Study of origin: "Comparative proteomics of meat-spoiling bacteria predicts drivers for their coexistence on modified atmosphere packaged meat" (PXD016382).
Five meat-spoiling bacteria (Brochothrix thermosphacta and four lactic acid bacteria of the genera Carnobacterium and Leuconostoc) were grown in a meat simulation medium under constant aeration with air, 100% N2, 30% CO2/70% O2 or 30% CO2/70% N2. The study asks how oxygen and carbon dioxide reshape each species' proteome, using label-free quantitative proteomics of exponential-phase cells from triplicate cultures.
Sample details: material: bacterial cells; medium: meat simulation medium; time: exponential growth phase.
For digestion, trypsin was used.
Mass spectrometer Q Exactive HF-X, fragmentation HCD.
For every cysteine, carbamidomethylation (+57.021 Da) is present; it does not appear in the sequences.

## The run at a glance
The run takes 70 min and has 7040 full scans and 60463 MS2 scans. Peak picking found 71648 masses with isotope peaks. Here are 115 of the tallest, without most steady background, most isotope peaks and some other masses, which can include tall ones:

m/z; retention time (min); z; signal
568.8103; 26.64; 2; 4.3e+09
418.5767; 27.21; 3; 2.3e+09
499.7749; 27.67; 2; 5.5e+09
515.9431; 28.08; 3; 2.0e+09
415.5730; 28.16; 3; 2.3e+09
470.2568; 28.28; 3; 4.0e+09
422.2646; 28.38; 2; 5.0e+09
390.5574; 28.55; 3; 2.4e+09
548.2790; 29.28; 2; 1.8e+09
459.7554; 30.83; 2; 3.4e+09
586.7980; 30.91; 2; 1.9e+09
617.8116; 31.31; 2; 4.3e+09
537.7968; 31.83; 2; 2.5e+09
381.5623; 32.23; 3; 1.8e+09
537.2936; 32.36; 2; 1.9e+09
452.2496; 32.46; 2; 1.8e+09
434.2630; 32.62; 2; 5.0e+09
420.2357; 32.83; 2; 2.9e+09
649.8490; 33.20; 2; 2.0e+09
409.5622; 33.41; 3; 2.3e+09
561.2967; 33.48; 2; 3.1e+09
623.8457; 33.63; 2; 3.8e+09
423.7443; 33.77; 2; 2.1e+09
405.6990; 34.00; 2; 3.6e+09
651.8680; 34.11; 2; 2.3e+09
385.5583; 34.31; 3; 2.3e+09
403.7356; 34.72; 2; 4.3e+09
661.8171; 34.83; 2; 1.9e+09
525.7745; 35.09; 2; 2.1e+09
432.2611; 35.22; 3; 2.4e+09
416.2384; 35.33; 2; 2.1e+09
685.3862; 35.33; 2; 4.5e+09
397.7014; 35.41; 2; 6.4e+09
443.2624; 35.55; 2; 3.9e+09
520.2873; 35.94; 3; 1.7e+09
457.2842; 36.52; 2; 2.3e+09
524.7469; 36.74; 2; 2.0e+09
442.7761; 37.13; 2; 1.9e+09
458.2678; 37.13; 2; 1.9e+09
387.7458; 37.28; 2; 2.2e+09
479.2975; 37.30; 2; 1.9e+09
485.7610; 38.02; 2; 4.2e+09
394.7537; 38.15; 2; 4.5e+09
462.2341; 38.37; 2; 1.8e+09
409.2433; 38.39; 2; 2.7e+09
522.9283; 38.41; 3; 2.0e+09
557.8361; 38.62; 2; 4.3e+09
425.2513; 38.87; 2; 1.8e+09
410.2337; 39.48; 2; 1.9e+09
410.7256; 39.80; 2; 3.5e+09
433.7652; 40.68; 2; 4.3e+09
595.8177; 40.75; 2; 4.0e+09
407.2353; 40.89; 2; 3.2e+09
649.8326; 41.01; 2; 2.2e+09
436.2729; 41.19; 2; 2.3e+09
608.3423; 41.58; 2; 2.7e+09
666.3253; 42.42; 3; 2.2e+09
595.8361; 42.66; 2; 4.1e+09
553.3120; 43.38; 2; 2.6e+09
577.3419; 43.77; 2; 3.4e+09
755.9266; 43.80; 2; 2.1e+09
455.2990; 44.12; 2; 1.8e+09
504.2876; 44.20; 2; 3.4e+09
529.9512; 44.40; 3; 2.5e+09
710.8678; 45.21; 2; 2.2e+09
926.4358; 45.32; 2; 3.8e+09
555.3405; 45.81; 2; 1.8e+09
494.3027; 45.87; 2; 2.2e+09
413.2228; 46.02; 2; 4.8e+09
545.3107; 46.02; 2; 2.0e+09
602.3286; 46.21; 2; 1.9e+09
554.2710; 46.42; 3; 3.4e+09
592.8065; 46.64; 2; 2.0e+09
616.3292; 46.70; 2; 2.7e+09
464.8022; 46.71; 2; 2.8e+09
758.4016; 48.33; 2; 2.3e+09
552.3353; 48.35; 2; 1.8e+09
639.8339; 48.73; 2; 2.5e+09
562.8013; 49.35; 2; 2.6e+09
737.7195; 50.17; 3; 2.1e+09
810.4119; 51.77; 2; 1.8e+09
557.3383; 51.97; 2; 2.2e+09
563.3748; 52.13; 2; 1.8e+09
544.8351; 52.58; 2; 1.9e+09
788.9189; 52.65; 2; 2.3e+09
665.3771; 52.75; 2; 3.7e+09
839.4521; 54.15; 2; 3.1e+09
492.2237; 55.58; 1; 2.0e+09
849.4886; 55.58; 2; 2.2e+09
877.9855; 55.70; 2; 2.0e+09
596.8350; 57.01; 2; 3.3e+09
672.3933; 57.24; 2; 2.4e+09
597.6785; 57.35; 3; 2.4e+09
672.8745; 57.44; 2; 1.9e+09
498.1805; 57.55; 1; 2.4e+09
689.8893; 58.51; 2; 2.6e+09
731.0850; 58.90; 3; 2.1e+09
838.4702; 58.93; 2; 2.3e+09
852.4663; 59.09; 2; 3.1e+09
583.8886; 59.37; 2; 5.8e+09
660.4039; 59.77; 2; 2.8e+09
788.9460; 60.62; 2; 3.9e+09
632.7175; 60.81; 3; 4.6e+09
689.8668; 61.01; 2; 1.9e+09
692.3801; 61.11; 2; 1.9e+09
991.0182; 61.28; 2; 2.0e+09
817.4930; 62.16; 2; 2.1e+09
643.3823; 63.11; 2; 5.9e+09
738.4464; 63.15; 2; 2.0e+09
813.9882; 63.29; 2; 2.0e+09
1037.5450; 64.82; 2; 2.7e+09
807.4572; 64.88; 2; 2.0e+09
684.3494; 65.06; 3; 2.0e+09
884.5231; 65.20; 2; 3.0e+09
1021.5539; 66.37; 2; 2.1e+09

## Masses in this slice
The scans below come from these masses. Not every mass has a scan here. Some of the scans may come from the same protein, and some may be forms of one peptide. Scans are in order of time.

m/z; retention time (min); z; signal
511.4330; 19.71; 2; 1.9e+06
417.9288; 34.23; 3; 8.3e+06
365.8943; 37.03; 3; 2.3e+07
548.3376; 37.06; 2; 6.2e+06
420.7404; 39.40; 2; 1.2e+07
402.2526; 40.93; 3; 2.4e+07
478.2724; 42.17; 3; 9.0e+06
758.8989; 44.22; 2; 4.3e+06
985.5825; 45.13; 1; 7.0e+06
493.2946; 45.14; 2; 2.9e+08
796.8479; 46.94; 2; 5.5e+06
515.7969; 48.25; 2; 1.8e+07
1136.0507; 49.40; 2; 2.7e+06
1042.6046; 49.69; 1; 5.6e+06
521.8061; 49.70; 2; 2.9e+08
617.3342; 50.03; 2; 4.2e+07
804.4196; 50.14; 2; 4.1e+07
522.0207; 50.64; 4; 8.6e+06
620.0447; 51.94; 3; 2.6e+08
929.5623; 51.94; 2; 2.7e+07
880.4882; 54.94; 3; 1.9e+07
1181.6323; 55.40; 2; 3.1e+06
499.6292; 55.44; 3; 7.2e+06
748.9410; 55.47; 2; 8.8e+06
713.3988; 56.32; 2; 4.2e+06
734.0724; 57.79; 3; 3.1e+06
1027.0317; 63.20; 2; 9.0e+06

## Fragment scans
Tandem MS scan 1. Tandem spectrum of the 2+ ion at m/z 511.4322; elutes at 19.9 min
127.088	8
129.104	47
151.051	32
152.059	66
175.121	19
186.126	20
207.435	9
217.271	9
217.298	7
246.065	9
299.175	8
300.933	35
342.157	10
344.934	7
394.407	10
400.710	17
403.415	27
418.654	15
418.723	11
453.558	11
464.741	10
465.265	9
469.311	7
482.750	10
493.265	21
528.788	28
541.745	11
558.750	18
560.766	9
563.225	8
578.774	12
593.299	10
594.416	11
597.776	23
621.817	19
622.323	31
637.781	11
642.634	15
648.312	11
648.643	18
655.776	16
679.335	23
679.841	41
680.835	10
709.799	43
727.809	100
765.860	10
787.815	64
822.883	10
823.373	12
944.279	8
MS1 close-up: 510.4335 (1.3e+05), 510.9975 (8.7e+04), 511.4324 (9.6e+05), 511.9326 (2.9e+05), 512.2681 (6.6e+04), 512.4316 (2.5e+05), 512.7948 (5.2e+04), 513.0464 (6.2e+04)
Top candidate: no confident match

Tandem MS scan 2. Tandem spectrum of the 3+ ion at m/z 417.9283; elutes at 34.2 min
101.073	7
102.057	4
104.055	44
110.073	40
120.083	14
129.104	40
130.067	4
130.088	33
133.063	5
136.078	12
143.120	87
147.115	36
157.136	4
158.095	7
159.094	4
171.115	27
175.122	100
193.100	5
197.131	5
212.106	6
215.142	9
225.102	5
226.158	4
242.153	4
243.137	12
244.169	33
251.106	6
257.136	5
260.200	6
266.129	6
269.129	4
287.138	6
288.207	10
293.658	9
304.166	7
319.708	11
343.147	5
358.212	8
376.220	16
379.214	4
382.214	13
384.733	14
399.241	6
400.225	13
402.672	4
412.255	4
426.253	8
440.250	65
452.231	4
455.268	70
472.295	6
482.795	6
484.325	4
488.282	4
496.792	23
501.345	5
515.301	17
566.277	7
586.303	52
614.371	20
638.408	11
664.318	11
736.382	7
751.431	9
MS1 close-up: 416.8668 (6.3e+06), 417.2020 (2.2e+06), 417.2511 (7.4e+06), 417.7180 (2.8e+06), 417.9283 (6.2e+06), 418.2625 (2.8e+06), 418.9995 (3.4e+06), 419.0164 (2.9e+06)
Top candidate: RLASSVHQLLK - very strong
Source protein: Probable tRNA sulfurtransferase (trmG, A0A2X0SE64)
Fragment annotation:
| m/z | ion |
|---|---|
| 147.115 | y1 |
| 260.200 | y2 |
| 501.345 | y4 |
| 638.408 | y5 |
| 319.708 | y5^2+ |
| 515.301 | b5 |
| 614.371 | b6 |
| 751.431 | b7 |
| 376.220 | b7^2+ |
| 440.250 | b8^2+ |
| 496.792 | b9^2+ |
| 129.104 | y1-18 |
| 130.088 | y1-17 |
| 484.325 | y4-17 |
| 488.282 | b9-17^2+ |
| 412.255 | precursor-17^3+ |
| 379.214 | HQL internal |
| 452.231 | SVHQ internal |
| 101.073 | immonium Q |
| 110.073 | immonium H |

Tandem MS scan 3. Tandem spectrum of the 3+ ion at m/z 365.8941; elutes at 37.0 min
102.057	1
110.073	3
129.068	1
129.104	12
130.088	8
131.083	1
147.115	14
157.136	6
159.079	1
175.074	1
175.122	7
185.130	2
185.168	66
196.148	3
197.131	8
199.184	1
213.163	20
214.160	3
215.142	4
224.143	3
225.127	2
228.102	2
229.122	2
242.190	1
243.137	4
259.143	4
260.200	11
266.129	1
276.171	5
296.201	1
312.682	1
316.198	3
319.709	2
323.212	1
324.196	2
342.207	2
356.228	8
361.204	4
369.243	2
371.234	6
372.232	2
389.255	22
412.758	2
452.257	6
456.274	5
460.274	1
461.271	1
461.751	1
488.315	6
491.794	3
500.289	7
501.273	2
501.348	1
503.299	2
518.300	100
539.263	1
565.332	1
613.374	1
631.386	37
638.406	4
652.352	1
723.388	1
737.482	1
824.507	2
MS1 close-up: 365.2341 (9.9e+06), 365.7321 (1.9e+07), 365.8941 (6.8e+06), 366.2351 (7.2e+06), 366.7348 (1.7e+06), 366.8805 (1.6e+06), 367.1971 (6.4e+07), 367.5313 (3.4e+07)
Compared with scan 2, this peptide measures about 156.10 Da lighter. Shared peaks include scan 2's y1, y2, y4, y5 and y5^2+.
Top candidate: LASSVHQLLK - strong
Source protein: Probable tRNA sulfurtransferase (trmG, A0A2X0SE64)
Fragment annotation:
| m/z | ion |
|---|---|
| 147.115 | y1 |
| 260.200 | y2 |
| 501.348 | y4 |
| 638.406 | y5 |
| 319.709 | y5^2+ |
| 737.482 | y6 |
| 369.243 | y6^2+ |
| 824.507 | y7 |
| 412.758 | y7^2+ |
| 456.274 | y8^2+ |
| 491.794 | y9^2+ |
| 185.130 | b2 |
| 723.388 | b7 |
| 129.104 | y1-18 |
| 130.088 | y1-17 |
| 242.190 | y2-18 |
| 157.136 | a2 |
| 110.073 | immonium H |

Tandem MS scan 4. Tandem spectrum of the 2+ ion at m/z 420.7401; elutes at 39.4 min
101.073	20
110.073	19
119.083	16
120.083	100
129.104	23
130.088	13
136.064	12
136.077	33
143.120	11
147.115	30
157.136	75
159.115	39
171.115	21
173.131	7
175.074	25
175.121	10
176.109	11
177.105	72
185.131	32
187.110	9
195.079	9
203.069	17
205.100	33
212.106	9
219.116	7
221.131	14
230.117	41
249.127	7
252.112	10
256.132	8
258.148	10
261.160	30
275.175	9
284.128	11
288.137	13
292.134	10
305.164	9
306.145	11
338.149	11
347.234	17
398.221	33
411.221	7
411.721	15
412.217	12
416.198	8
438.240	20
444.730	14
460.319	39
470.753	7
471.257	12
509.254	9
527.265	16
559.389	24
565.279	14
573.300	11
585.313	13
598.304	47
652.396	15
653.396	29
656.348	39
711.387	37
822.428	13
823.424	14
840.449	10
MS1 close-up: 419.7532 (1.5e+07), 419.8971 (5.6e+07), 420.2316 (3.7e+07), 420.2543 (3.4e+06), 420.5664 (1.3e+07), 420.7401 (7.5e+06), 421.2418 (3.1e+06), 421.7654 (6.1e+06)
Top candidate: ALAFYQK - very strong
Source protein: N-acetyltransferase (CNY62_03670, A0A291BWS8)
Fragment annotation:
| m/z | ion |
|---|---|
| 147.115 | y1 |
| 275.175 | y2 |
| 438.240 | y3 |
| 585.313 | y4 |
| 656.348 | y5 |
| 185.131 | b2 |
| 129.104 | y1-18 |
| 130.088 | y1-17 |
| 258.148 | y2-17 |
| 157.136 | a2 |
| 101.073 | immonium Q |
| 120.083 | immonium F |
| 136.077 | immonium Y |

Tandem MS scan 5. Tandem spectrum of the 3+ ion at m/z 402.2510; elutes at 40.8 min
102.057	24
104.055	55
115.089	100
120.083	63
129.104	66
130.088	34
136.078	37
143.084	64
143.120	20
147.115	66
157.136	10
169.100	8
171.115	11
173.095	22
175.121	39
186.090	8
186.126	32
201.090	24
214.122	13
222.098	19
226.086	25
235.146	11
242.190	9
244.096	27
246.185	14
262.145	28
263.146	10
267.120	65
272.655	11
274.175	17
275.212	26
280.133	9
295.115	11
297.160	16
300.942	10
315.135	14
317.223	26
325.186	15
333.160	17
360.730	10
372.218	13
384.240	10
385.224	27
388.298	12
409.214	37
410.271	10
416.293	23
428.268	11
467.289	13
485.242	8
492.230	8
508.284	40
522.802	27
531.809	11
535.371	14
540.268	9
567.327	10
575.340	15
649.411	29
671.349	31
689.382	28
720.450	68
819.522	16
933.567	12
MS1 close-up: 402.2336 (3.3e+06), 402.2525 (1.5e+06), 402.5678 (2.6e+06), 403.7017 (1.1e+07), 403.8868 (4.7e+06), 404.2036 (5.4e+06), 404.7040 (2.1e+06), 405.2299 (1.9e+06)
Top candidate: unassigned

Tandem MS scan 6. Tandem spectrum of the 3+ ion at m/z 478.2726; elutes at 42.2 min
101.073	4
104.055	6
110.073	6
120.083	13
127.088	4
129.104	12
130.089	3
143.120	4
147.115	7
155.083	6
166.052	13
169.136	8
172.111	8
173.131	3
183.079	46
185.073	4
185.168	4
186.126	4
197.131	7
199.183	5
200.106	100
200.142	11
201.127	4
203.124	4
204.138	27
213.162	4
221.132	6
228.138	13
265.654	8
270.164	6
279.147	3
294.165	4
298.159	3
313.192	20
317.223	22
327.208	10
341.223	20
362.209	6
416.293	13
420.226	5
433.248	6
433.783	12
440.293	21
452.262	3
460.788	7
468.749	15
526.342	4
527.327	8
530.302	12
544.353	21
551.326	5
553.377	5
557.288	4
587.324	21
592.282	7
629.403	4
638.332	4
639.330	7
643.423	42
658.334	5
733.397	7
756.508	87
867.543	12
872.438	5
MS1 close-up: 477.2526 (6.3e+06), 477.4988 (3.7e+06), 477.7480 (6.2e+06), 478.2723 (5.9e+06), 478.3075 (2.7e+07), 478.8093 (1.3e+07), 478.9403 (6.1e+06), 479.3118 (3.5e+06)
Top candidate: AKDITFGIGPAGTGK - very strong
Source protein: PhoH-like protein (CNY62_09665, A0A1D2LDX6)
Fragment annotation:
| m/z | ion |
|---|---|
| 147.115 | y1 |
| 204.138 | y2 |
| 362.209 | y4 |
| 433.248 | y5 |
| 530.302 | y6 |
| 265.654 | y6^2+ |
| 587.324 | y7 |
| 294.165 | y7^2+ |
| 200.142 | b2 |
| 733.397 | b7 |
| 452.262 | b9^2+ |
| 129.104 | y1-18 |
| 130.089 | y1-17 |
| 186.126 | y2-18 |
| 120.083 | immonium F |
Another precursor seems to contribute: AQLVQVIGK [z=2] - b2 200.106, b3 313.192, y3 317.223, y4 416.293, y5 544.353, y6 643.423, y7 756.508

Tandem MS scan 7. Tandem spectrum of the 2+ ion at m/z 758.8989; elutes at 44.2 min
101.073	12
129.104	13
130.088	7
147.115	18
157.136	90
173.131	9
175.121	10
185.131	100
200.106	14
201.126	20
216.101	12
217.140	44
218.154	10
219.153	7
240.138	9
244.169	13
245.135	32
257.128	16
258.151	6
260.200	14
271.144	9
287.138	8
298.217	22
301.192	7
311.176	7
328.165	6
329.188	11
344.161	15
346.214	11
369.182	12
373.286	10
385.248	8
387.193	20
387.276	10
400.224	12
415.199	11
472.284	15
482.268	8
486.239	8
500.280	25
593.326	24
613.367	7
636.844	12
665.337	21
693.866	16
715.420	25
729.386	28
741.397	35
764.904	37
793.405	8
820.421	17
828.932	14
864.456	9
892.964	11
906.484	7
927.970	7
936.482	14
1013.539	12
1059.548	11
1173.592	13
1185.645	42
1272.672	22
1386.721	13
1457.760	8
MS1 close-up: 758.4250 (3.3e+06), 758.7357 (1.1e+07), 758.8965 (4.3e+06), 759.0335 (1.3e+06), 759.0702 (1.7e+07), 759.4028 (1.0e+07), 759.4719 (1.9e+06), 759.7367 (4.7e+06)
Top candidate: MIVNGDSTQVDLPK - strong
Source protein: PhoH-like protein (CNY62_09665, A0A1D2LDX6)
Fragment annotation:
| m/z | ion |
|---|---|
| 147.115 | y1 |
| 244.169 | y2 |
| 472.284 | y4 |
| 1059.548 | y10 |
| 1173.592 | y11 |
| 1272.672 | y12 |
| 245.135 | b2 |
| 129.104 | y1-18 |
| 130.088 | y1-17 |
| 217.140 | a2 |
| 101.073 | immonium Q |

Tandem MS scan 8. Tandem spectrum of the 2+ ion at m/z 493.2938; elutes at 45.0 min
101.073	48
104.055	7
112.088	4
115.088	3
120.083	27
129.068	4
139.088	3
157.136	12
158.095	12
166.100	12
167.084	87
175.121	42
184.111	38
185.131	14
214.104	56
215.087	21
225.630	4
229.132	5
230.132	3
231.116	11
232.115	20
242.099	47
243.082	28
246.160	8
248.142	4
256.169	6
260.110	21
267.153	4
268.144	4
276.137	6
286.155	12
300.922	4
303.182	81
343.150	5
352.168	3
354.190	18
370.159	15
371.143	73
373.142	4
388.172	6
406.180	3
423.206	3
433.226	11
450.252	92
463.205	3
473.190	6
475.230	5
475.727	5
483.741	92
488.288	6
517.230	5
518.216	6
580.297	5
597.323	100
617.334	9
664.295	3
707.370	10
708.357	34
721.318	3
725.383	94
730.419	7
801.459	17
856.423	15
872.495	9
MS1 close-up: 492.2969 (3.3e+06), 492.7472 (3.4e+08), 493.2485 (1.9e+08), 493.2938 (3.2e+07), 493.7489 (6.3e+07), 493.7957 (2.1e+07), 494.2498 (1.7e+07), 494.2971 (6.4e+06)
Top candidate: IAALELAER - strong
Source protein: Translation initiation factor IF-3 (infC, A0A291KE11)
Fragment annotation:
| m/z | ion |
|---|---|
| 175.121 | y1 |
| 488.288 | y4 |
| 617.334 | y5 |
| 730.419 | y6 |
| 801.459 | y7 |
| 872.495 | y8 |
| 185.131 | b2 |
| 256.169 | b3 |
| 158.095 | y1-17 |
| 286.155 | y2-18 |
| 157.136 | a2 |
| 112.088 | immonium R-17 |
Another precursor seems to contribute: QMQFFGAR [z=2] - y2 246.160, b2 260.110, y3 303.182, b3 388.172, y4 450.252, y5 597.323, y6 725.383, y7 856.423

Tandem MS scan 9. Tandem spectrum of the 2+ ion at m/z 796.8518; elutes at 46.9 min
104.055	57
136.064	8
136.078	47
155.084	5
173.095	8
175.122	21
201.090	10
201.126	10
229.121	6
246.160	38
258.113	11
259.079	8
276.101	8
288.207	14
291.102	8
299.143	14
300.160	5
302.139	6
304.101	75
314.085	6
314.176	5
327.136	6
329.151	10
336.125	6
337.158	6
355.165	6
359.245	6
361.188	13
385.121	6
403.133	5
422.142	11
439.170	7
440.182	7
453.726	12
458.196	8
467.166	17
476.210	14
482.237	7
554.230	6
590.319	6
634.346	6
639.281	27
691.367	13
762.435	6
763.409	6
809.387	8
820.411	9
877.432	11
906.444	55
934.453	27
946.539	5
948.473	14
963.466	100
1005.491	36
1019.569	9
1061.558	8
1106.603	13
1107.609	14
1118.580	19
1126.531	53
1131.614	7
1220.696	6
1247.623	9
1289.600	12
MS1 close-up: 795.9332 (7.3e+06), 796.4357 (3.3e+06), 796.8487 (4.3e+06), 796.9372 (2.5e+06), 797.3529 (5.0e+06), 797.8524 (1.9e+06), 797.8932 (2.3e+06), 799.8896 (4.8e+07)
Top candidate: DGMYYGPGIYDDAR - very strong
Source protein: Peptidase M20 (CNY62_03945, A0A1D2LUS9)
Fragment annotation:
| m/z | ion |
|---|---|
| 175.122 | y1 |
| 246.160 | y2 |
| 361.188 | y3 |
| 639.281 | y5 |
| 809.387 | y7 |
| 906.444 | y8 |
| 453.726 | y8^2+ |
| 963.466 | y9 |
| 482.237 | y9^2+ |
| 1126.531 | y10 |
| 1289.600 | y11 |
| 304.101 | b3 |
| 467.166 | b4 |
| 276.101 | a3 |
| 439.170 | a4 |
| 155.084 | GP internal |
| 299.143 | YY-28 internal |
| 327.136 | YY internal |
| 104.055 | immonium M |
| 136.078 | immonium Y |
Another precursor seems to contribute: SSTAELANETCAAIR [z=2] - y2 288.207, y3 359.245, y5 590.319, y6 691.367, y7 820.411, y8 934.453, y9 1005.491, y10 1118.580, y11 1247.623

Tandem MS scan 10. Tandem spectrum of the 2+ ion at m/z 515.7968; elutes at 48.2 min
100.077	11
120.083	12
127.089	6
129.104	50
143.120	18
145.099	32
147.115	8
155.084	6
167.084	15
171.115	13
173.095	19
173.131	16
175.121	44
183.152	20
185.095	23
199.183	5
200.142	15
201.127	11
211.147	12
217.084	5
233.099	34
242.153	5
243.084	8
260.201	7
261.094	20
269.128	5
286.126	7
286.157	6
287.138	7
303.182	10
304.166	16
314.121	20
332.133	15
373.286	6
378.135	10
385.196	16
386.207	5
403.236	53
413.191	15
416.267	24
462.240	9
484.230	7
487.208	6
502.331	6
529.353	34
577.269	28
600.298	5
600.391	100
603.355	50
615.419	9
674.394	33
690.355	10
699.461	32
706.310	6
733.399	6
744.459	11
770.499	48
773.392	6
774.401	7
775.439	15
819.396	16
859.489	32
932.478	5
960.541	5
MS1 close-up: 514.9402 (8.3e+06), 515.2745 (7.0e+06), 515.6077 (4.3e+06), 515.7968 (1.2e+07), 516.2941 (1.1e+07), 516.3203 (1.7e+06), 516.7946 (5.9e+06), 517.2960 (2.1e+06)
Top candidate: EMAVALLQR - very strong
Source protein: Probable tRNA sulfurtransferase (trmG, A0A2X0SE64)
Fragment annotation:
| m/z | ion |
|---|---|
| 175.121 | y1 |
| 303.182 | y2 |
| 416.267 | y3 |
| 529.353 | y4 |
| 600.391 | y5 |
| 699.461 | y6 |
| 770.499 | y7 |
| 261.094 | b2 |
| 332.133 | b3 |
| 286.157 | y2-17 |
| 243.084 | b2-18 |
| 314.121 | b3-18 |
| 413.191 | b4-18 |
| 484.230 | b5-18 |
| 233.099 | a2 |
| 242.153 | AVA internal |

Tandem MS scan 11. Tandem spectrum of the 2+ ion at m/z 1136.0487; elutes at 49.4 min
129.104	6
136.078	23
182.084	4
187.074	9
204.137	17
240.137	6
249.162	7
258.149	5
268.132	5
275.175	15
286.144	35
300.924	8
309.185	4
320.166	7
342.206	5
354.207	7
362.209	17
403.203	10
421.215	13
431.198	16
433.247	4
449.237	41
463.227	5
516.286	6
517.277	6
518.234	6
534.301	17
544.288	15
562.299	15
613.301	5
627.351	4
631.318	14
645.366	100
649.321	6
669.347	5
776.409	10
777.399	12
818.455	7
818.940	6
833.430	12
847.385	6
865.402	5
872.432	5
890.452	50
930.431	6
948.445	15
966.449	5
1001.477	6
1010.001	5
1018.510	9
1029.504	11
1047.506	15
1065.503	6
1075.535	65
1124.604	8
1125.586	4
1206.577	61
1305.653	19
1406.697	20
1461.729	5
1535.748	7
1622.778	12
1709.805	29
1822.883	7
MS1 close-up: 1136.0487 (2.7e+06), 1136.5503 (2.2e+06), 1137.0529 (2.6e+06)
Top candidate: EGVYISSETVMGQGGMPVSSAGK - very strong
Source protein: Probable tRNA sulfurtransferase (trmG, A0A2X0SE64)
Fragment annotation:
| m/z | ion |
|---|---|
| 204.137 | y2 |
| 275.175 | y3 |
| 362.209 | y4 |
| 449.237 | y5 |
| 645.366 | y7 |
| 776.409 | y8 |
| 833.430 | y9 |
| 890.452 | y10 |
| 1018.510 | y11 |
| 1075.535 | y12 |
| 1206.577 | y13 |
| 1305.653 | y14 |
| 1406.697 | y15 |
| 1535.748 | y16 |
| 1622.778 | y17 |
| 1709.805 | y18 |
| 1822.883 | y19 |
| 187.074 | b2 |
| 286.144 | b3 |
| 562.299 | b5 |
| 649.321 | b6 |
| 865.402 | b8 |
| 966.449 | b9 |
| 129.104 | y1-18 |
| 627.351 | y7-18 |
| 1001.477 | y11-17 |
| 268.132 | b3-18 |
| 431.198 | b4-18 |
| 544.288 | b5-18 |
| 631.318 | b6-18 |
| 948.445 | b9-18 |
| 1047.506 | b10-18 |
| 258.149 | a3 |
| 534.301 | a5 |
| 320.166 | GVY internal |
| 433.247 | GVYI internal |
| 136.078 | immonium Y |

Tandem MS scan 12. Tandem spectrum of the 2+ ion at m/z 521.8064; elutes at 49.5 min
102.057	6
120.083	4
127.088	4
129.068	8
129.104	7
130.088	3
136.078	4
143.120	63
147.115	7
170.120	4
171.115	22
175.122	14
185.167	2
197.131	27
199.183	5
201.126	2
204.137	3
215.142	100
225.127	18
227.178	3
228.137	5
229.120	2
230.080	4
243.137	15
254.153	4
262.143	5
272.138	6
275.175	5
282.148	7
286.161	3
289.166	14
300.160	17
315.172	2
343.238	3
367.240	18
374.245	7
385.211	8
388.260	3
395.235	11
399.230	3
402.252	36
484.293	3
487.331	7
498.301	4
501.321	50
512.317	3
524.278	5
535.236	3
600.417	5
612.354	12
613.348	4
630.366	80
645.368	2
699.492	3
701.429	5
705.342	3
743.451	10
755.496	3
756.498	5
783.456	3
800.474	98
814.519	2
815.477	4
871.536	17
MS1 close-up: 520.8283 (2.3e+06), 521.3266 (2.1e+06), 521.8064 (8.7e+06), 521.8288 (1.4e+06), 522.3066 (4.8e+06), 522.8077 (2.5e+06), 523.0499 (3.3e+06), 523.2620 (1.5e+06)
Top candidate: EIGLEVLNR - very strong
Source protein: Translation initiation factor IF-3 (infC, A0A291KE11)
Fragment annotation:
| m/z | ion |
|---|---|
| 175.122 | y1 |
| 289.166 | y2 |
| 402.252 | y3 |
| 501.321 | y4 |
| 630.366 | y5 |
| 743.451 | y6 |
| 800.474 | y7 |
| 243.137 | b2 |
| 300.160 | b3 |
| 272.138 | y2-17 |
| 484.293 | y4-17 |
| 612.354 | y5-18 |
| 225.127 | b2-18 |
| 282.148 | b3-18 |
| 395.235 | b4-18 |
| 524.278 | b5-18 |
| 102.057 | a1 |
| 215.142 | a2 |
| 143.120 | IG-28 internal |
| 171.115 | IG internal |
| 201.126 | EV-28 internal |
| 228.137 | LN internal |
| 229.120 | EV internal |
| 399.230 | GLEV internal |

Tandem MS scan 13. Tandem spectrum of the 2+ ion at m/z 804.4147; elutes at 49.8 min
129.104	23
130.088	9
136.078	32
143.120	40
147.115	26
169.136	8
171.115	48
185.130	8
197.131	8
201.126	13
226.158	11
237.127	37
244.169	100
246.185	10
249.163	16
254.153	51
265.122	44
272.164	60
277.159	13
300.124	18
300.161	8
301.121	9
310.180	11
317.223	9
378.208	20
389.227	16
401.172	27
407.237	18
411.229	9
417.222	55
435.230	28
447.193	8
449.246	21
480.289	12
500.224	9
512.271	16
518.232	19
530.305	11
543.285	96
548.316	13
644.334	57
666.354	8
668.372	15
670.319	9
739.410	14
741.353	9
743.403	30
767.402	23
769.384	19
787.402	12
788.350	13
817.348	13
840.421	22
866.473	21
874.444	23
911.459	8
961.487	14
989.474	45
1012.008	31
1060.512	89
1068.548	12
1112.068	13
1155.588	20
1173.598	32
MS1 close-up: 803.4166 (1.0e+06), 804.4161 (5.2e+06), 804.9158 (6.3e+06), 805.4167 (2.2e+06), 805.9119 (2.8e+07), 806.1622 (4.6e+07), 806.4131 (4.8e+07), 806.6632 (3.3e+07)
Top candidate: AVTYIADMVTPSDPK - very strong
Source protein: Peptidase M20 (CNY62_03945, A0A1D2LUS9)
Fragment annotation:
| m/z | ion |
|---|---|
| 147.115 | y1 |
| 244.169 | y2 |
| 543.285 | y5 |
| 644.334 | y6 |
| 743.403 | y7 |
| 874.444 | y8 |
| 989.474 | y9 |
| 1060.512 | y10 |
| 1173.598 | y11 |
| 171.115 | b2 |
| 272.164 | b3 |
| 435.230 | b4 |
| 548.316 | b5 |
| 129.104 | y1-18 |
| 130.088 | y1-17 |
| 226.158 | y2-18 |
| 1155.588 | y11-18 |
| 254.153 | b3-18 |
| 417.222 | b4-18 |
| 530.305 | b5-18 |
| 143.120 | a2 |
| 407.237 | a4 |
| 185.130 | IA internal |
| 201.126 | VT internal |
| 237.127 | TY-28 internal |
| 249.163 | YI-28 internal |
| 265.122 | TY internal |
| 277.159 | YI internal |
| 300.124 | PSD internal |
| 300.161 | IAD internal |
| 378.208 | TYI internal |
| 401.172 | TPSD internal |
| 449.246 | TYIA internal |
| 136.078 | immonium Y |

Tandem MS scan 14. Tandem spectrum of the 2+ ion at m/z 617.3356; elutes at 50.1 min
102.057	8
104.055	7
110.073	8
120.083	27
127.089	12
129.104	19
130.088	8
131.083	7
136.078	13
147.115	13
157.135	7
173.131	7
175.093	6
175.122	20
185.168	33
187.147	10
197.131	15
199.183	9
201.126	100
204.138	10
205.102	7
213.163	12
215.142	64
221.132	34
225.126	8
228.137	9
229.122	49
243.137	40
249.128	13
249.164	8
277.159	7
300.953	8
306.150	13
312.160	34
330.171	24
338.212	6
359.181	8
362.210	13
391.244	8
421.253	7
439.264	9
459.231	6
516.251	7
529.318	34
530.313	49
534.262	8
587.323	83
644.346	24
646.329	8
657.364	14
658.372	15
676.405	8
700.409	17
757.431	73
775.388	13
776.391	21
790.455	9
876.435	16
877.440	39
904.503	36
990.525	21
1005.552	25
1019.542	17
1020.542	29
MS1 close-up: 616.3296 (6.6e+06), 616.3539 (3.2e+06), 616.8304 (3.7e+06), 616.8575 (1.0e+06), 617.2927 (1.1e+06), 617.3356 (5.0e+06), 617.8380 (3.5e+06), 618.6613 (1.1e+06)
Against scan 6, the neutral mass is about 199.14 Da lighter. Recurring here: that scan's y1, y2, y4 and y7. Moved by the same mass: scan 6's b7 to 534.262 (b5 here).
Top candidate: DITFGIGPAGTGK - very strong
Source protein: PhoH-like protein (CNY62_09665, A0A1D2LDX6)
Fragment annotation:
| m/z | ion |
|---|---|
| 147.115 | y1 |
| 204.138 | y2 |
| 362.210 | y4 |
| 587.323 | y7 |
| 700.409 | y8 |
| 757.431 | y9 |
| 904.503 | y10 |
| 1005.552 | y11 |
| 229.122 | b2 |
| 330.171 | b3 |
| 534.262 | b5 |
| 129.104 | y1-18 |
| 130.088 | y1-17 |
| 312.160 | b3-18 |
| 459.231 | b4-18 |
| 516.251 | b5-18 |
| 201.126 | a2 |
| 187.147 | IT-28 internal |
| 197.131 | IT-18 internal |
| 215.142 | IT internal |
| 221.132 | TF-28 internal |
| 228.137 | GIG internal |
| 249.128 | TF internal |
| 306.150 | TFG internal |
| 120.083 | immonium F |

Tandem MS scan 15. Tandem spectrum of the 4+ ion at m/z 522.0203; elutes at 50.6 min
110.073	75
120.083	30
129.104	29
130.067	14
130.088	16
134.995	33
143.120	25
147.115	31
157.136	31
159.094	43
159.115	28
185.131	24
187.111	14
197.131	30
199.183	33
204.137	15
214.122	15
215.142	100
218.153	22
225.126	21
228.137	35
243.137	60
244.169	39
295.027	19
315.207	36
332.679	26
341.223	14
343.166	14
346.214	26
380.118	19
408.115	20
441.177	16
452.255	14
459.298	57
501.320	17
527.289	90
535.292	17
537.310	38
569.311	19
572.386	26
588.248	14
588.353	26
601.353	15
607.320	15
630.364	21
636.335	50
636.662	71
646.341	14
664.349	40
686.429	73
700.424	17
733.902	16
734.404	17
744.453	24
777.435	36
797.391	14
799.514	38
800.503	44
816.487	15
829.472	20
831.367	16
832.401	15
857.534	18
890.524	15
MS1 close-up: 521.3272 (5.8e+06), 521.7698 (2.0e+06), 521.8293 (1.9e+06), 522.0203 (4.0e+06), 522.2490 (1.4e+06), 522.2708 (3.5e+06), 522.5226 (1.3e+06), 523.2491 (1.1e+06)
Top candidate: not identified

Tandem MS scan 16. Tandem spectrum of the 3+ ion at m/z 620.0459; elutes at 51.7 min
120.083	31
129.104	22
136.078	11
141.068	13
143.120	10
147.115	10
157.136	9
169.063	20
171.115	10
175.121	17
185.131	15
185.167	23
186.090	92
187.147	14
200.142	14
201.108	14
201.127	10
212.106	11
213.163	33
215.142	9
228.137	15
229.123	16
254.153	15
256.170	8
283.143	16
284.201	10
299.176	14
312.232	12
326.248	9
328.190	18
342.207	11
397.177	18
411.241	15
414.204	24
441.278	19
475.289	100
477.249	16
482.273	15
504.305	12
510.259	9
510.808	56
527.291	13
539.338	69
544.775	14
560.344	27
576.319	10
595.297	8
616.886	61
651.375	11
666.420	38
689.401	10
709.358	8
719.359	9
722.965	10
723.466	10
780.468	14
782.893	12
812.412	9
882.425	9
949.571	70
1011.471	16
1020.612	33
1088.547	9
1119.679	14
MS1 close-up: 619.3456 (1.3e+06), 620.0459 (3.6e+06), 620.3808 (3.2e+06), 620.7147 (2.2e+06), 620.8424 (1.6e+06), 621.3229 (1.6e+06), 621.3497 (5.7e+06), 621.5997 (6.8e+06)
Top candidate: ANLDLVLVAPNAKPPVAR - very strong
Source protein: Translation initiation factor IF-3 (infC, A0A291KE11)
Fragment annotation:
| m/z | ion |
|---|---|
| 175.121 | y1 |
| 539.338 | y5 |
| 949.571 | y9 |
| 475.289 | y9^2+ |
| 1020.612 | y10 |
| 510.808 | y10^2+ |
| 1119.679 | y11 |
| 560.344 | y11^2+ |
| 616.886 | y12^2+ |
| 666.420 | y13^2+ |
| 722.965 | y14^2+ |
| 186.090 | b2 |
| 299.176 | b3 |
| 414.204 | b4 |
| 527.291 | b5 |
| 169.063 | b2-17 |
| 397.177 | b4-17 |
| 510.259 | b5-17 |
| 143.120 | VA-28 internal |
| 171.115 | VA internal |
| 185.167 | LV-28 internal |
| 200.142 | AK internal |
| 201.127 | LD-28 internal |
| 212.106 | PN internal |
| 213.163 | LV internal |
| 228.137 | NL internal |
| 229.123 | LD internal |
| 283.143 | APN internal |
| 284.201 | LVA internal |
| 312.232 | VLV internal |
| 326.248 | LVL internal |
| 328.190 | DLV internal |
| 342.207 | LDL internal |
| 411.241 | PNAK internal |
| 441.278 | LDLV internal |
| 723.466 | y14^2+ M+1 |

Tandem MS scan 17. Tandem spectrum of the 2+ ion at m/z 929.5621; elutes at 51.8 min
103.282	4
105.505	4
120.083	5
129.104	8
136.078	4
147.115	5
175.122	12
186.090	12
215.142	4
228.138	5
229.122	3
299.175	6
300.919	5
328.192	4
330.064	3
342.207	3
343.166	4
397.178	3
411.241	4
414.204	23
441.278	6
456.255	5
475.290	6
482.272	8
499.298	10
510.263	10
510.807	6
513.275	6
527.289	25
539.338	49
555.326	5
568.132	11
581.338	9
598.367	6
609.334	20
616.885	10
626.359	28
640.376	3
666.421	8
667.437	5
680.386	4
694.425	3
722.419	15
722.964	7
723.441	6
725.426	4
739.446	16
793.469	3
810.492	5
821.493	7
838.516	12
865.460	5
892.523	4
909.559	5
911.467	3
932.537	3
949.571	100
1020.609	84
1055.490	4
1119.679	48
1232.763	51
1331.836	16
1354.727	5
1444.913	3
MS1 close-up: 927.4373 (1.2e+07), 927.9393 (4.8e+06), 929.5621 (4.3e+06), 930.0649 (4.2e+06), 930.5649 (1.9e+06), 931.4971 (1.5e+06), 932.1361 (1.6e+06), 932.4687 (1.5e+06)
Same neutral mass as scan 16, in a different charge state and at about the same time. The peaks in common include scan 16's y9, y9^2+, y10, y10^2+, y11, y12^2+, y13^2+ and y14^2+.
Top candidate: ANLDLVLVAPNAKPPVAR - very strong
Source protein: Translation initiation factor IF-3 (infC, A0A291KE11)
Fragment annotation:
| m/z | ion |
|---|---|
| 175.122 | y1 |
| 539.338 | y5 |
| 667.437 | y6 |
| 949.571 | y9 |
| 475.290 | y9^2+ |
| 1020.609 | y10 |
| 510.807 | y10^2+ |
| 1119.679 | y11 |
| 1232.763 | y12 |
| 616.885 | y12^2+ |
| 1331.836 | y13 |
| 666.421 | y13^2+ |
| 1444.913 | y14 |
| 722.964 | y14^2+ |
| 186.090 | b2 |
| 299.175 | b3 |
| 414.204 | b4 |
| 527.289 | b5 |
| 626.359 | b6 |
| 739.446 | b7 |
| 838.516 | b8 |
| 909.559 | b9 |
| 932.537 | y9-17 |
| 397.178 | b4-17 |
| 510.263 | b5-17 |
| 609.334 | b6-17 |
| 722.419 | b7-17 |
| 821.493 | b8-17 |
| 892.523 | b9-17 |
| 499.298 | a5 |
| 598.367 | a6 |
| 228.138 | NL internal |
| 229.122 | LD internal |
| 328.192 | DLV internal |
| 342.207 | LDL internal |
| 343.166 | NLD internal |
| 411.241 | PNAK internal |
| 441.278 | LDLV internal |
| 456.255 | NLDL internal |

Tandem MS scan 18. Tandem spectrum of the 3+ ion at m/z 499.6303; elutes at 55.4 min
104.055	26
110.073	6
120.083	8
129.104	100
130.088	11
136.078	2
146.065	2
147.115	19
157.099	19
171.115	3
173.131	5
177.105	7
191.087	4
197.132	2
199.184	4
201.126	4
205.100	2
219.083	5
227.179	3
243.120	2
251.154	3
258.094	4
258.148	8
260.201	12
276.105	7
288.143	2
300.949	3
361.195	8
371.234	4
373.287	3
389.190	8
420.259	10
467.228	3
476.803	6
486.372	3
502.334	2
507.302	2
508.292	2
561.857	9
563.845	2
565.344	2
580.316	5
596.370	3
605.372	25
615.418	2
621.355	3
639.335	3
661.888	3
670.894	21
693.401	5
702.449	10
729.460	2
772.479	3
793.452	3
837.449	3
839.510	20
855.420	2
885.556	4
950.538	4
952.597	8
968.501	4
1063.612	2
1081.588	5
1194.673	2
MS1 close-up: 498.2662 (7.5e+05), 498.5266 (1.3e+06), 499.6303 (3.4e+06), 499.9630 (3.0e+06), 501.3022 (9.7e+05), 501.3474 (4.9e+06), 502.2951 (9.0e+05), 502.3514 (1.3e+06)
Top candidate: GVMSGLIHSELLLK - very strong
Source protein: PhoH-like protein (CNY62_09665, A0A1D2LDX6)
Fragment annotation:
| m/z | ion |
|---|---|
| 147.115 | y1 |
| 260.201 | y2 |
| 373.287 | y3 |
| 486.372 | y4 |
| 615.418 | y5 |
| 702.449 | y6 |
| 839.510 | y7 |
| 420.259 | y7^2+ |
| 952.597 | y8 |
| 476.803 | y8^2+ |
| 561.857 | y10^2+ |
| 605.372 | y11^2+ |
| 670.894 | y12^2+ |
| 157.099 | b2 |
| 288.143 | b3 |
| 130.088 | y1-17 |
| 596.370 | y11-18^2+ |
| 661.888 | y12-18^2+ |
| 129.104 | a2 |
| 171.115 | GL internal |
| 191.087 | MS-28 internal |
| 199.184 | LI-28 internal |
| 219.083 | MS internal |
| 227.179 | LI internal |
| 251.154 | IH internal |
| 258.094 | MSG-18 internal |
| 258.148 | SGL internal |
| 276.105 | MSG internal |
| 371.234 | SGLI internal |
| 389.190 | MSGL internal |
| 104.055 | immonium M |
| 110.073 | immonium H |

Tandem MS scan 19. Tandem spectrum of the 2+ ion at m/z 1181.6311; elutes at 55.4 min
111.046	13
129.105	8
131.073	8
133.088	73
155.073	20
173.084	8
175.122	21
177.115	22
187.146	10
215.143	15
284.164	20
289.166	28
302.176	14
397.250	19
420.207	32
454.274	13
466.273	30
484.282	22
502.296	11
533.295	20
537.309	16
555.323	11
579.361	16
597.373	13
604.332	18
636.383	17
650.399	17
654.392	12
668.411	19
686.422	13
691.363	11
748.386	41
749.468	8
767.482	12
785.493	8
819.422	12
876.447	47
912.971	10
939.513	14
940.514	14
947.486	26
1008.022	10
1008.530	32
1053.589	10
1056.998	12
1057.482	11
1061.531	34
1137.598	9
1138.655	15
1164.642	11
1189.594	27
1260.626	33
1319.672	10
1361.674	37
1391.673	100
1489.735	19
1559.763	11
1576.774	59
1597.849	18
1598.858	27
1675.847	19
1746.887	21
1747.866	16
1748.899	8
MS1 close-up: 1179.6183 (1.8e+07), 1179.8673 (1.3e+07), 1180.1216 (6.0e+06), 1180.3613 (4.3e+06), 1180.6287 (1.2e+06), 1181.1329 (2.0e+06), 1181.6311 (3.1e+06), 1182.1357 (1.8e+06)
Top candidate: TLSLSIAVSQTAQNAGAGSALMNR via the M+1 peak - very strong
Source protein: N-acetyltransferase (CNY62_03670, A0A291BWS8)
Fragment annotation:
| m/z | ion |
|---|---|
| 175.122 | y1 |
| 289.166 | y2 |
| 420.207 | y3 |
| 533.295 | y4 |
| 604.332 | y5 |
| 691.363 | y6 |
| 748.386 | y7 |
| 819.422 | y8 |
| 876.447 | y9 |
| 947.486 | y10 |
| 1061.531 | y11 |
| 1189.594 | y12 |
| 1260.626 | y13 |
| 1361.674 | y14 |
| 1489.735 | y15 |
| 1576.774 | y16 |
| 1675.847 | y17 |
| 1746.887 | y18 |
| 215.143 | b2 |
| 302.176 | b3 |
| 502.296 | b5 |
| 686.422 | b7 |
| 785.493 | b8 |
| 1559.763 | y16-17 |
| 284.164 | b3-18 |
| 397.250 | b4-18 |
| 484.282 | b5-18 |
| 597.373 | b6-18 |
| 668.411 | b7-18 |
| 767.482 | b8-18 |
| 187.146 | a2 |

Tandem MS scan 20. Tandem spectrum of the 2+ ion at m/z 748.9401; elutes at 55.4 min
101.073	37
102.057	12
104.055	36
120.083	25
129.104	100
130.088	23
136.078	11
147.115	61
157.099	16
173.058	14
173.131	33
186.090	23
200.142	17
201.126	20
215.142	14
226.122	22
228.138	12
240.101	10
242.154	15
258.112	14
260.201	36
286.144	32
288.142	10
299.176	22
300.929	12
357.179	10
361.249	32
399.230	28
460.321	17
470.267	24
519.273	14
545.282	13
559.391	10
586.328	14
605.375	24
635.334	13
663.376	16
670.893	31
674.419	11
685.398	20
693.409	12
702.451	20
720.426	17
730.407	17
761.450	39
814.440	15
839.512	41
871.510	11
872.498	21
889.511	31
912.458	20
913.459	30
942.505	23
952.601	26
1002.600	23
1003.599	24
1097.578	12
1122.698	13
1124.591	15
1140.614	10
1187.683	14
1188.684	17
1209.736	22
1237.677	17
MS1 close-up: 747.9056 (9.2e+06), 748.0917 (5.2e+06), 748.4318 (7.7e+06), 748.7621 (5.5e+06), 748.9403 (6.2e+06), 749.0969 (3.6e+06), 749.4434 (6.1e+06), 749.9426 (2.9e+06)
Same neutral mass as scan 18, at another charge and at about the same time. Recurring here: that scan's b3, y1, y2, y6, y7, y8, y11^2+ and y12^2+.
Top candidate: GVMSGLIHSELLLK - very strong
Source protein: PhoH-like protein (CNY62_09665, A0A1D2LDX6)
Fragment annotation:
| m/z | ion |
|---|---|
| 147.115 | y1 |
| 260.201 | y2 |
| 702.451 | y6 |
| 839.512 | y7 |
| 952.601 | y8 |
| 1122.698 | y10 |
| 1209.736 | y11 |
| 605.375 | y11^2+ |
| 670.893 | y12^2+ |
| 720.426 | y13^2+ |
| 157.099 | b2 |
| 288.142 | b3 |
| 545.282 | b6 |
| 1124.591 | b11 |
| 1237.677 | b12 |
| 130.088 | y1-17 |
| 129.104 | a2 |
| 102.057 | immonium E |
| 104.055 | immonium M |
Another precursor seems to contribute: SLKEQVEQLGQLQSDVVTLK [z=3] - b2 201.126, y3 361.249, y4 460.321, y5 559.391, b5 586.328, y6 674.419, b6 685.398, y7 761.450, b7 814.440, y8 889.511, b8 942.505, y9 1002.600, y11 1187.683

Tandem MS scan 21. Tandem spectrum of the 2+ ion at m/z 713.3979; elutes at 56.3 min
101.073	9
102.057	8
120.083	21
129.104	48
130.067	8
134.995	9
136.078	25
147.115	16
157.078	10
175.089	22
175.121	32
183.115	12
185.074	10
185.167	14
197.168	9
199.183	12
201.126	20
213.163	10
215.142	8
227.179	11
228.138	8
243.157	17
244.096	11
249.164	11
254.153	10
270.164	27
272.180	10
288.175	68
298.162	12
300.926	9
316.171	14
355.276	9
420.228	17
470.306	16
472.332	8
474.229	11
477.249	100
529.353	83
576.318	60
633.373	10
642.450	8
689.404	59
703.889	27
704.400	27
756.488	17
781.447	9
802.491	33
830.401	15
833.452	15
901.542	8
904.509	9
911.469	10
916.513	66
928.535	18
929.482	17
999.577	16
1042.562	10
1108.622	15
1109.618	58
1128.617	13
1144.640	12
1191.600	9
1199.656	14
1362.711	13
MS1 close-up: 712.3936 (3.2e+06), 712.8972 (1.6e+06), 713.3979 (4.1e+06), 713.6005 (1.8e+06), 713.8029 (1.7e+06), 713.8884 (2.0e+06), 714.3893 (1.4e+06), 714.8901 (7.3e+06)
Top candidate: no reliable match

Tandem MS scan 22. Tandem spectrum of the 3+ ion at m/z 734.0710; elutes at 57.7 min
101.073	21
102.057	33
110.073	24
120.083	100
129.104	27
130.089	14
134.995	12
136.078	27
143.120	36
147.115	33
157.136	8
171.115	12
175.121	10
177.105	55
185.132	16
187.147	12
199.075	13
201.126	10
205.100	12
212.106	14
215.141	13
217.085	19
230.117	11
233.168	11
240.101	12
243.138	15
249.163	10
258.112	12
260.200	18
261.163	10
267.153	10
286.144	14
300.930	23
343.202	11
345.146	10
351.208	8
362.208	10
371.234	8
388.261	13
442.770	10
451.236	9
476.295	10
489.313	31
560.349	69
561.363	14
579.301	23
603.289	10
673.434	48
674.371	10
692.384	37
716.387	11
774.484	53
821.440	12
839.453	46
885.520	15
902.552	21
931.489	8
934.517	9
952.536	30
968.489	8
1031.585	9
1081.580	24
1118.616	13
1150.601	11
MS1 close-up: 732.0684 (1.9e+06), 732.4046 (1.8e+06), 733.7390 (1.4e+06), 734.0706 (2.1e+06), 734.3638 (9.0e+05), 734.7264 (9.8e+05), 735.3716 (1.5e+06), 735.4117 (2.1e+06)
Top candidate: EALHQIFLESEQTIATQIK via the M+1 peak - very strong
Source protein: Peptidase M20 (CNY62_03945, A0A1D2LUS9)
Fragment annotation:
| m/z | ion |
|---|---|
| 147.115 | y1 |
| 260.200 | y2 |
| 388.261 | y3 |
| 489.313 | y4 |
| 560.349 | y5 |
| 673.434 | y6 |
| 774.484 | y7 |
| 902.552 | y8 |
| 1031.585 | y9 |
| 1118.616 | y10 |
| 451.236 | b4 |
| 579.301 | b5 |
| 692.384 | b6 |
| 839.453 | b7 |
| 952.536 | b8 |
| 1081.580 | b9 |
| 129.104 | y1-18 |
| 130.089 | y1-17 |
| 371.234 | y3-17 |
| 885.520 | y8-17 |
| 442.770 | y8-18^2+ |
| 674.371 | b6-18 |
| 821.440 | b7-18 |
| 1150.601 | b10-18 |
| 102.057 | a1 |
| 157.136 | AL-28 internal |
| 185.132 | AL internal |
| 187.147 | TI-28 internal |
| 199.075 | ES-18 internal |
| 212.106 | QT-18 internal |
| 215.141 | TI internal |
| 217.085 | ES internal |
| 230.117 | QT internal |
| 233.168 | IF-28 internal |
| 240.101 | EQ-18 internal |
| 243.138 | LE internal |
| 258.112 | EQ internal |
| 261.163 | IF internal |
| 343.202 | QTI internal |
| 345.146 | SEQ internal |
| 101.073 | immonium Q |
| 110.073 | immonium H |
| 120.083 | immonium F |

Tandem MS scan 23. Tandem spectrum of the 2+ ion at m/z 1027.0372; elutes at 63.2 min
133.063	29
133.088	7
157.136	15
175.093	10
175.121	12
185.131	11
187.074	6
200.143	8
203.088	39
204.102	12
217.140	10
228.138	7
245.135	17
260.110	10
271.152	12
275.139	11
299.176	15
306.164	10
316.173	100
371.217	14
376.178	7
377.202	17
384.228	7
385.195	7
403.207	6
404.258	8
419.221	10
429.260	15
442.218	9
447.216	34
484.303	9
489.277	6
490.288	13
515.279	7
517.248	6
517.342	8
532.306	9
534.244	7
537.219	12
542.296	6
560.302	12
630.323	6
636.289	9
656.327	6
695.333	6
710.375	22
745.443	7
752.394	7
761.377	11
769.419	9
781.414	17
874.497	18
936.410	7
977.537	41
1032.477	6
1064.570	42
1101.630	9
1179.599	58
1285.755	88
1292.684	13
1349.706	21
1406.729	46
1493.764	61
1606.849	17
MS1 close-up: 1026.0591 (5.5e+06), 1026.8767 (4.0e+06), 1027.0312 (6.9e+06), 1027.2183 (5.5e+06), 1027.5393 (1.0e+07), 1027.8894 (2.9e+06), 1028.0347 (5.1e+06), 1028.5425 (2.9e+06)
Top candidate: AMLMLSGGIDSPVAGYLAMR - very strong
Source protein: Probable tRNA sulfurtransferase (trmG, A0A2X0SE64)
Fragment annotation:
| m/z | ion |
|---|---|
| 175.121 | y1 |
| 306.164 | y2 |
| 377.202 | y3 |
| 490.288 | y4 |
| 710.375 | y6 |
| 781.414 | y7 |
| 977.537 | y9 |
| 1064.570 | y10 |
| 1179.599 | y11 |
| 1292.684 | y12 |
| 1349.706 | y13 |
| 1406.729 | y14 |
| 1493.764 | y15 |
| 1606.849 | y16 |
| 203.088 | b2 |
| 316.173 | b3 |
| 447.216 | b4 |
| 560.302 | b5 |
| 761.377 | b8 |
| 175.093 | a2 |
| 419.221 | a4 |
| 532.306 | a5 |
| 157.136 | LA-28 internal |
| 185.131 | LA internal |
| 217.140 | ML-28 internal |
| 228.138 | GGI internal |
| 245.135 | ML internal |
| 376.178 | MLM internal |

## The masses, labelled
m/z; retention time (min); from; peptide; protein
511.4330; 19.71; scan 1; unknown; -
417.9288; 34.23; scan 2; RLASSVHQLLK; trmG
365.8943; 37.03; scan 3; LASSVHQLLK; trmG
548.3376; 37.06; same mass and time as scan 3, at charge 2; LASSVHQLLK; trmG
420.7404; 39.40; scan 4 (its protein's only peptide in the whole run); ALAFYQK; N-acetyltransferase (A0A291BWS8) (rests on one peptide)
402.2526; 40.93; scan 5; unknown; -
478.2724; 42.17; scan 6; AKDITFGIGPAGTGK; PhoH-like protein (A0A1D2LDX6)
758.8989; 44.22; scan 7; MIVNGDSTQVDLPK; PhoH-like protein (A0A1D2LDX6)
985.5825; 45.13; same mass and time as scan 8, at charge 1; IAALELAER; infC
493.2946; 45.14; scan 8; IAALELAER; infC
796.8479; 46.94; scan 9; DGMYYGPGIYDDAR; Peptidase M20 (A0A1D2LUS9)
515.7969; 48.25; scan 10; EMAVALLQR; trmG
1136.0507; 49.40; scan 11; EGVYISSETVMGQGGMPVSSAGK; trmG
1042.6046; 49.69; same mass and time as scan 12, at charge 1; EIGLEVLNR; infC
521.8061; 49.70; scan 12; EIGLEVLNR; infC
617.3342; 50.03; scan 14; DITFGIGPAGTGK; PhoH-like protein (A0A1D2LDX6)
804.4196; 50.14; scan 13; AVTYIADMVTPSDPK; Peptidase M20 (A0A1D2LUS9)
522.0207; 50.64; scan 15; unknown; -
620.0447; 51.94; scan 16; ANLDLVLVAPNAKPPVAR; infC
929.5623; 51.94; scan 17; ANLDLVLVAPNAKPPVAR; infC
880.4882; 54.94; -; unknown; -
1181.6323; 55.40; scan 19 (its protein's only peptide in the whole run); TLSLSIAVSQTAQNAGAGSALMNR via the M+1 peak; N-acetyltransferase (A0A291BWS8) (rests on one peptide)
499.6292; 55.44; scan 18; GVMSGLIHSELLLK; PhoH-like protein (A0A1D2LDX6)
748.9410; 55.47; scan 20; GVMSGLIHSELLLK; PhoH-like protein (A0A1D2LDX6)
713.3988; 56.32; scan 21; unknown; -
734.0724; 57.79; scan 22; EALHQIFLESEQTIATQIK via the M+1 peak; Peptidase M20 (A0A1D2LUS9)
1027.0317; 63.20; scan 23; AMLMLSGGIDSPVAGYLAMR; trmG

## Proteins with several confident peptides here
- Scans 2, 3, 10, 11 and 23: 5 peptides of Probable tRNA sulfurtransferase (trmG, A0A2X0SE64). These scans cover residues 27-37, 91-99 and 159-201 of its 405 residues.
- Scans 4 and 19: 2 peptides of N-acetyltransferase (CNY62_03670, A0A291BWS8). These scans cover residues 90-113 and 137-143 of its 172 residues.
- Scans 6, 7, 14, 18 and 20: 4 peptides of PhoH-like protein (CNY62_09665, A0A1D2LDX6). These scans cover residues 131-145 and 262-289 of its 336 residues.
- Scans 8, 12, 16 and 17: 3 peptides of Translation initiation factor IF-3 (infC, A0A291KE11). These scans cover residues 56-82 and 155-163 of its 194 residues.
- Scans 9, 13 and 22: 3 peptides of Peptidase M20 (CNY62_03945, A0A1D2LUS9). These scans cover residues 25-43, 118-131 and 232-246 of its 422 residues.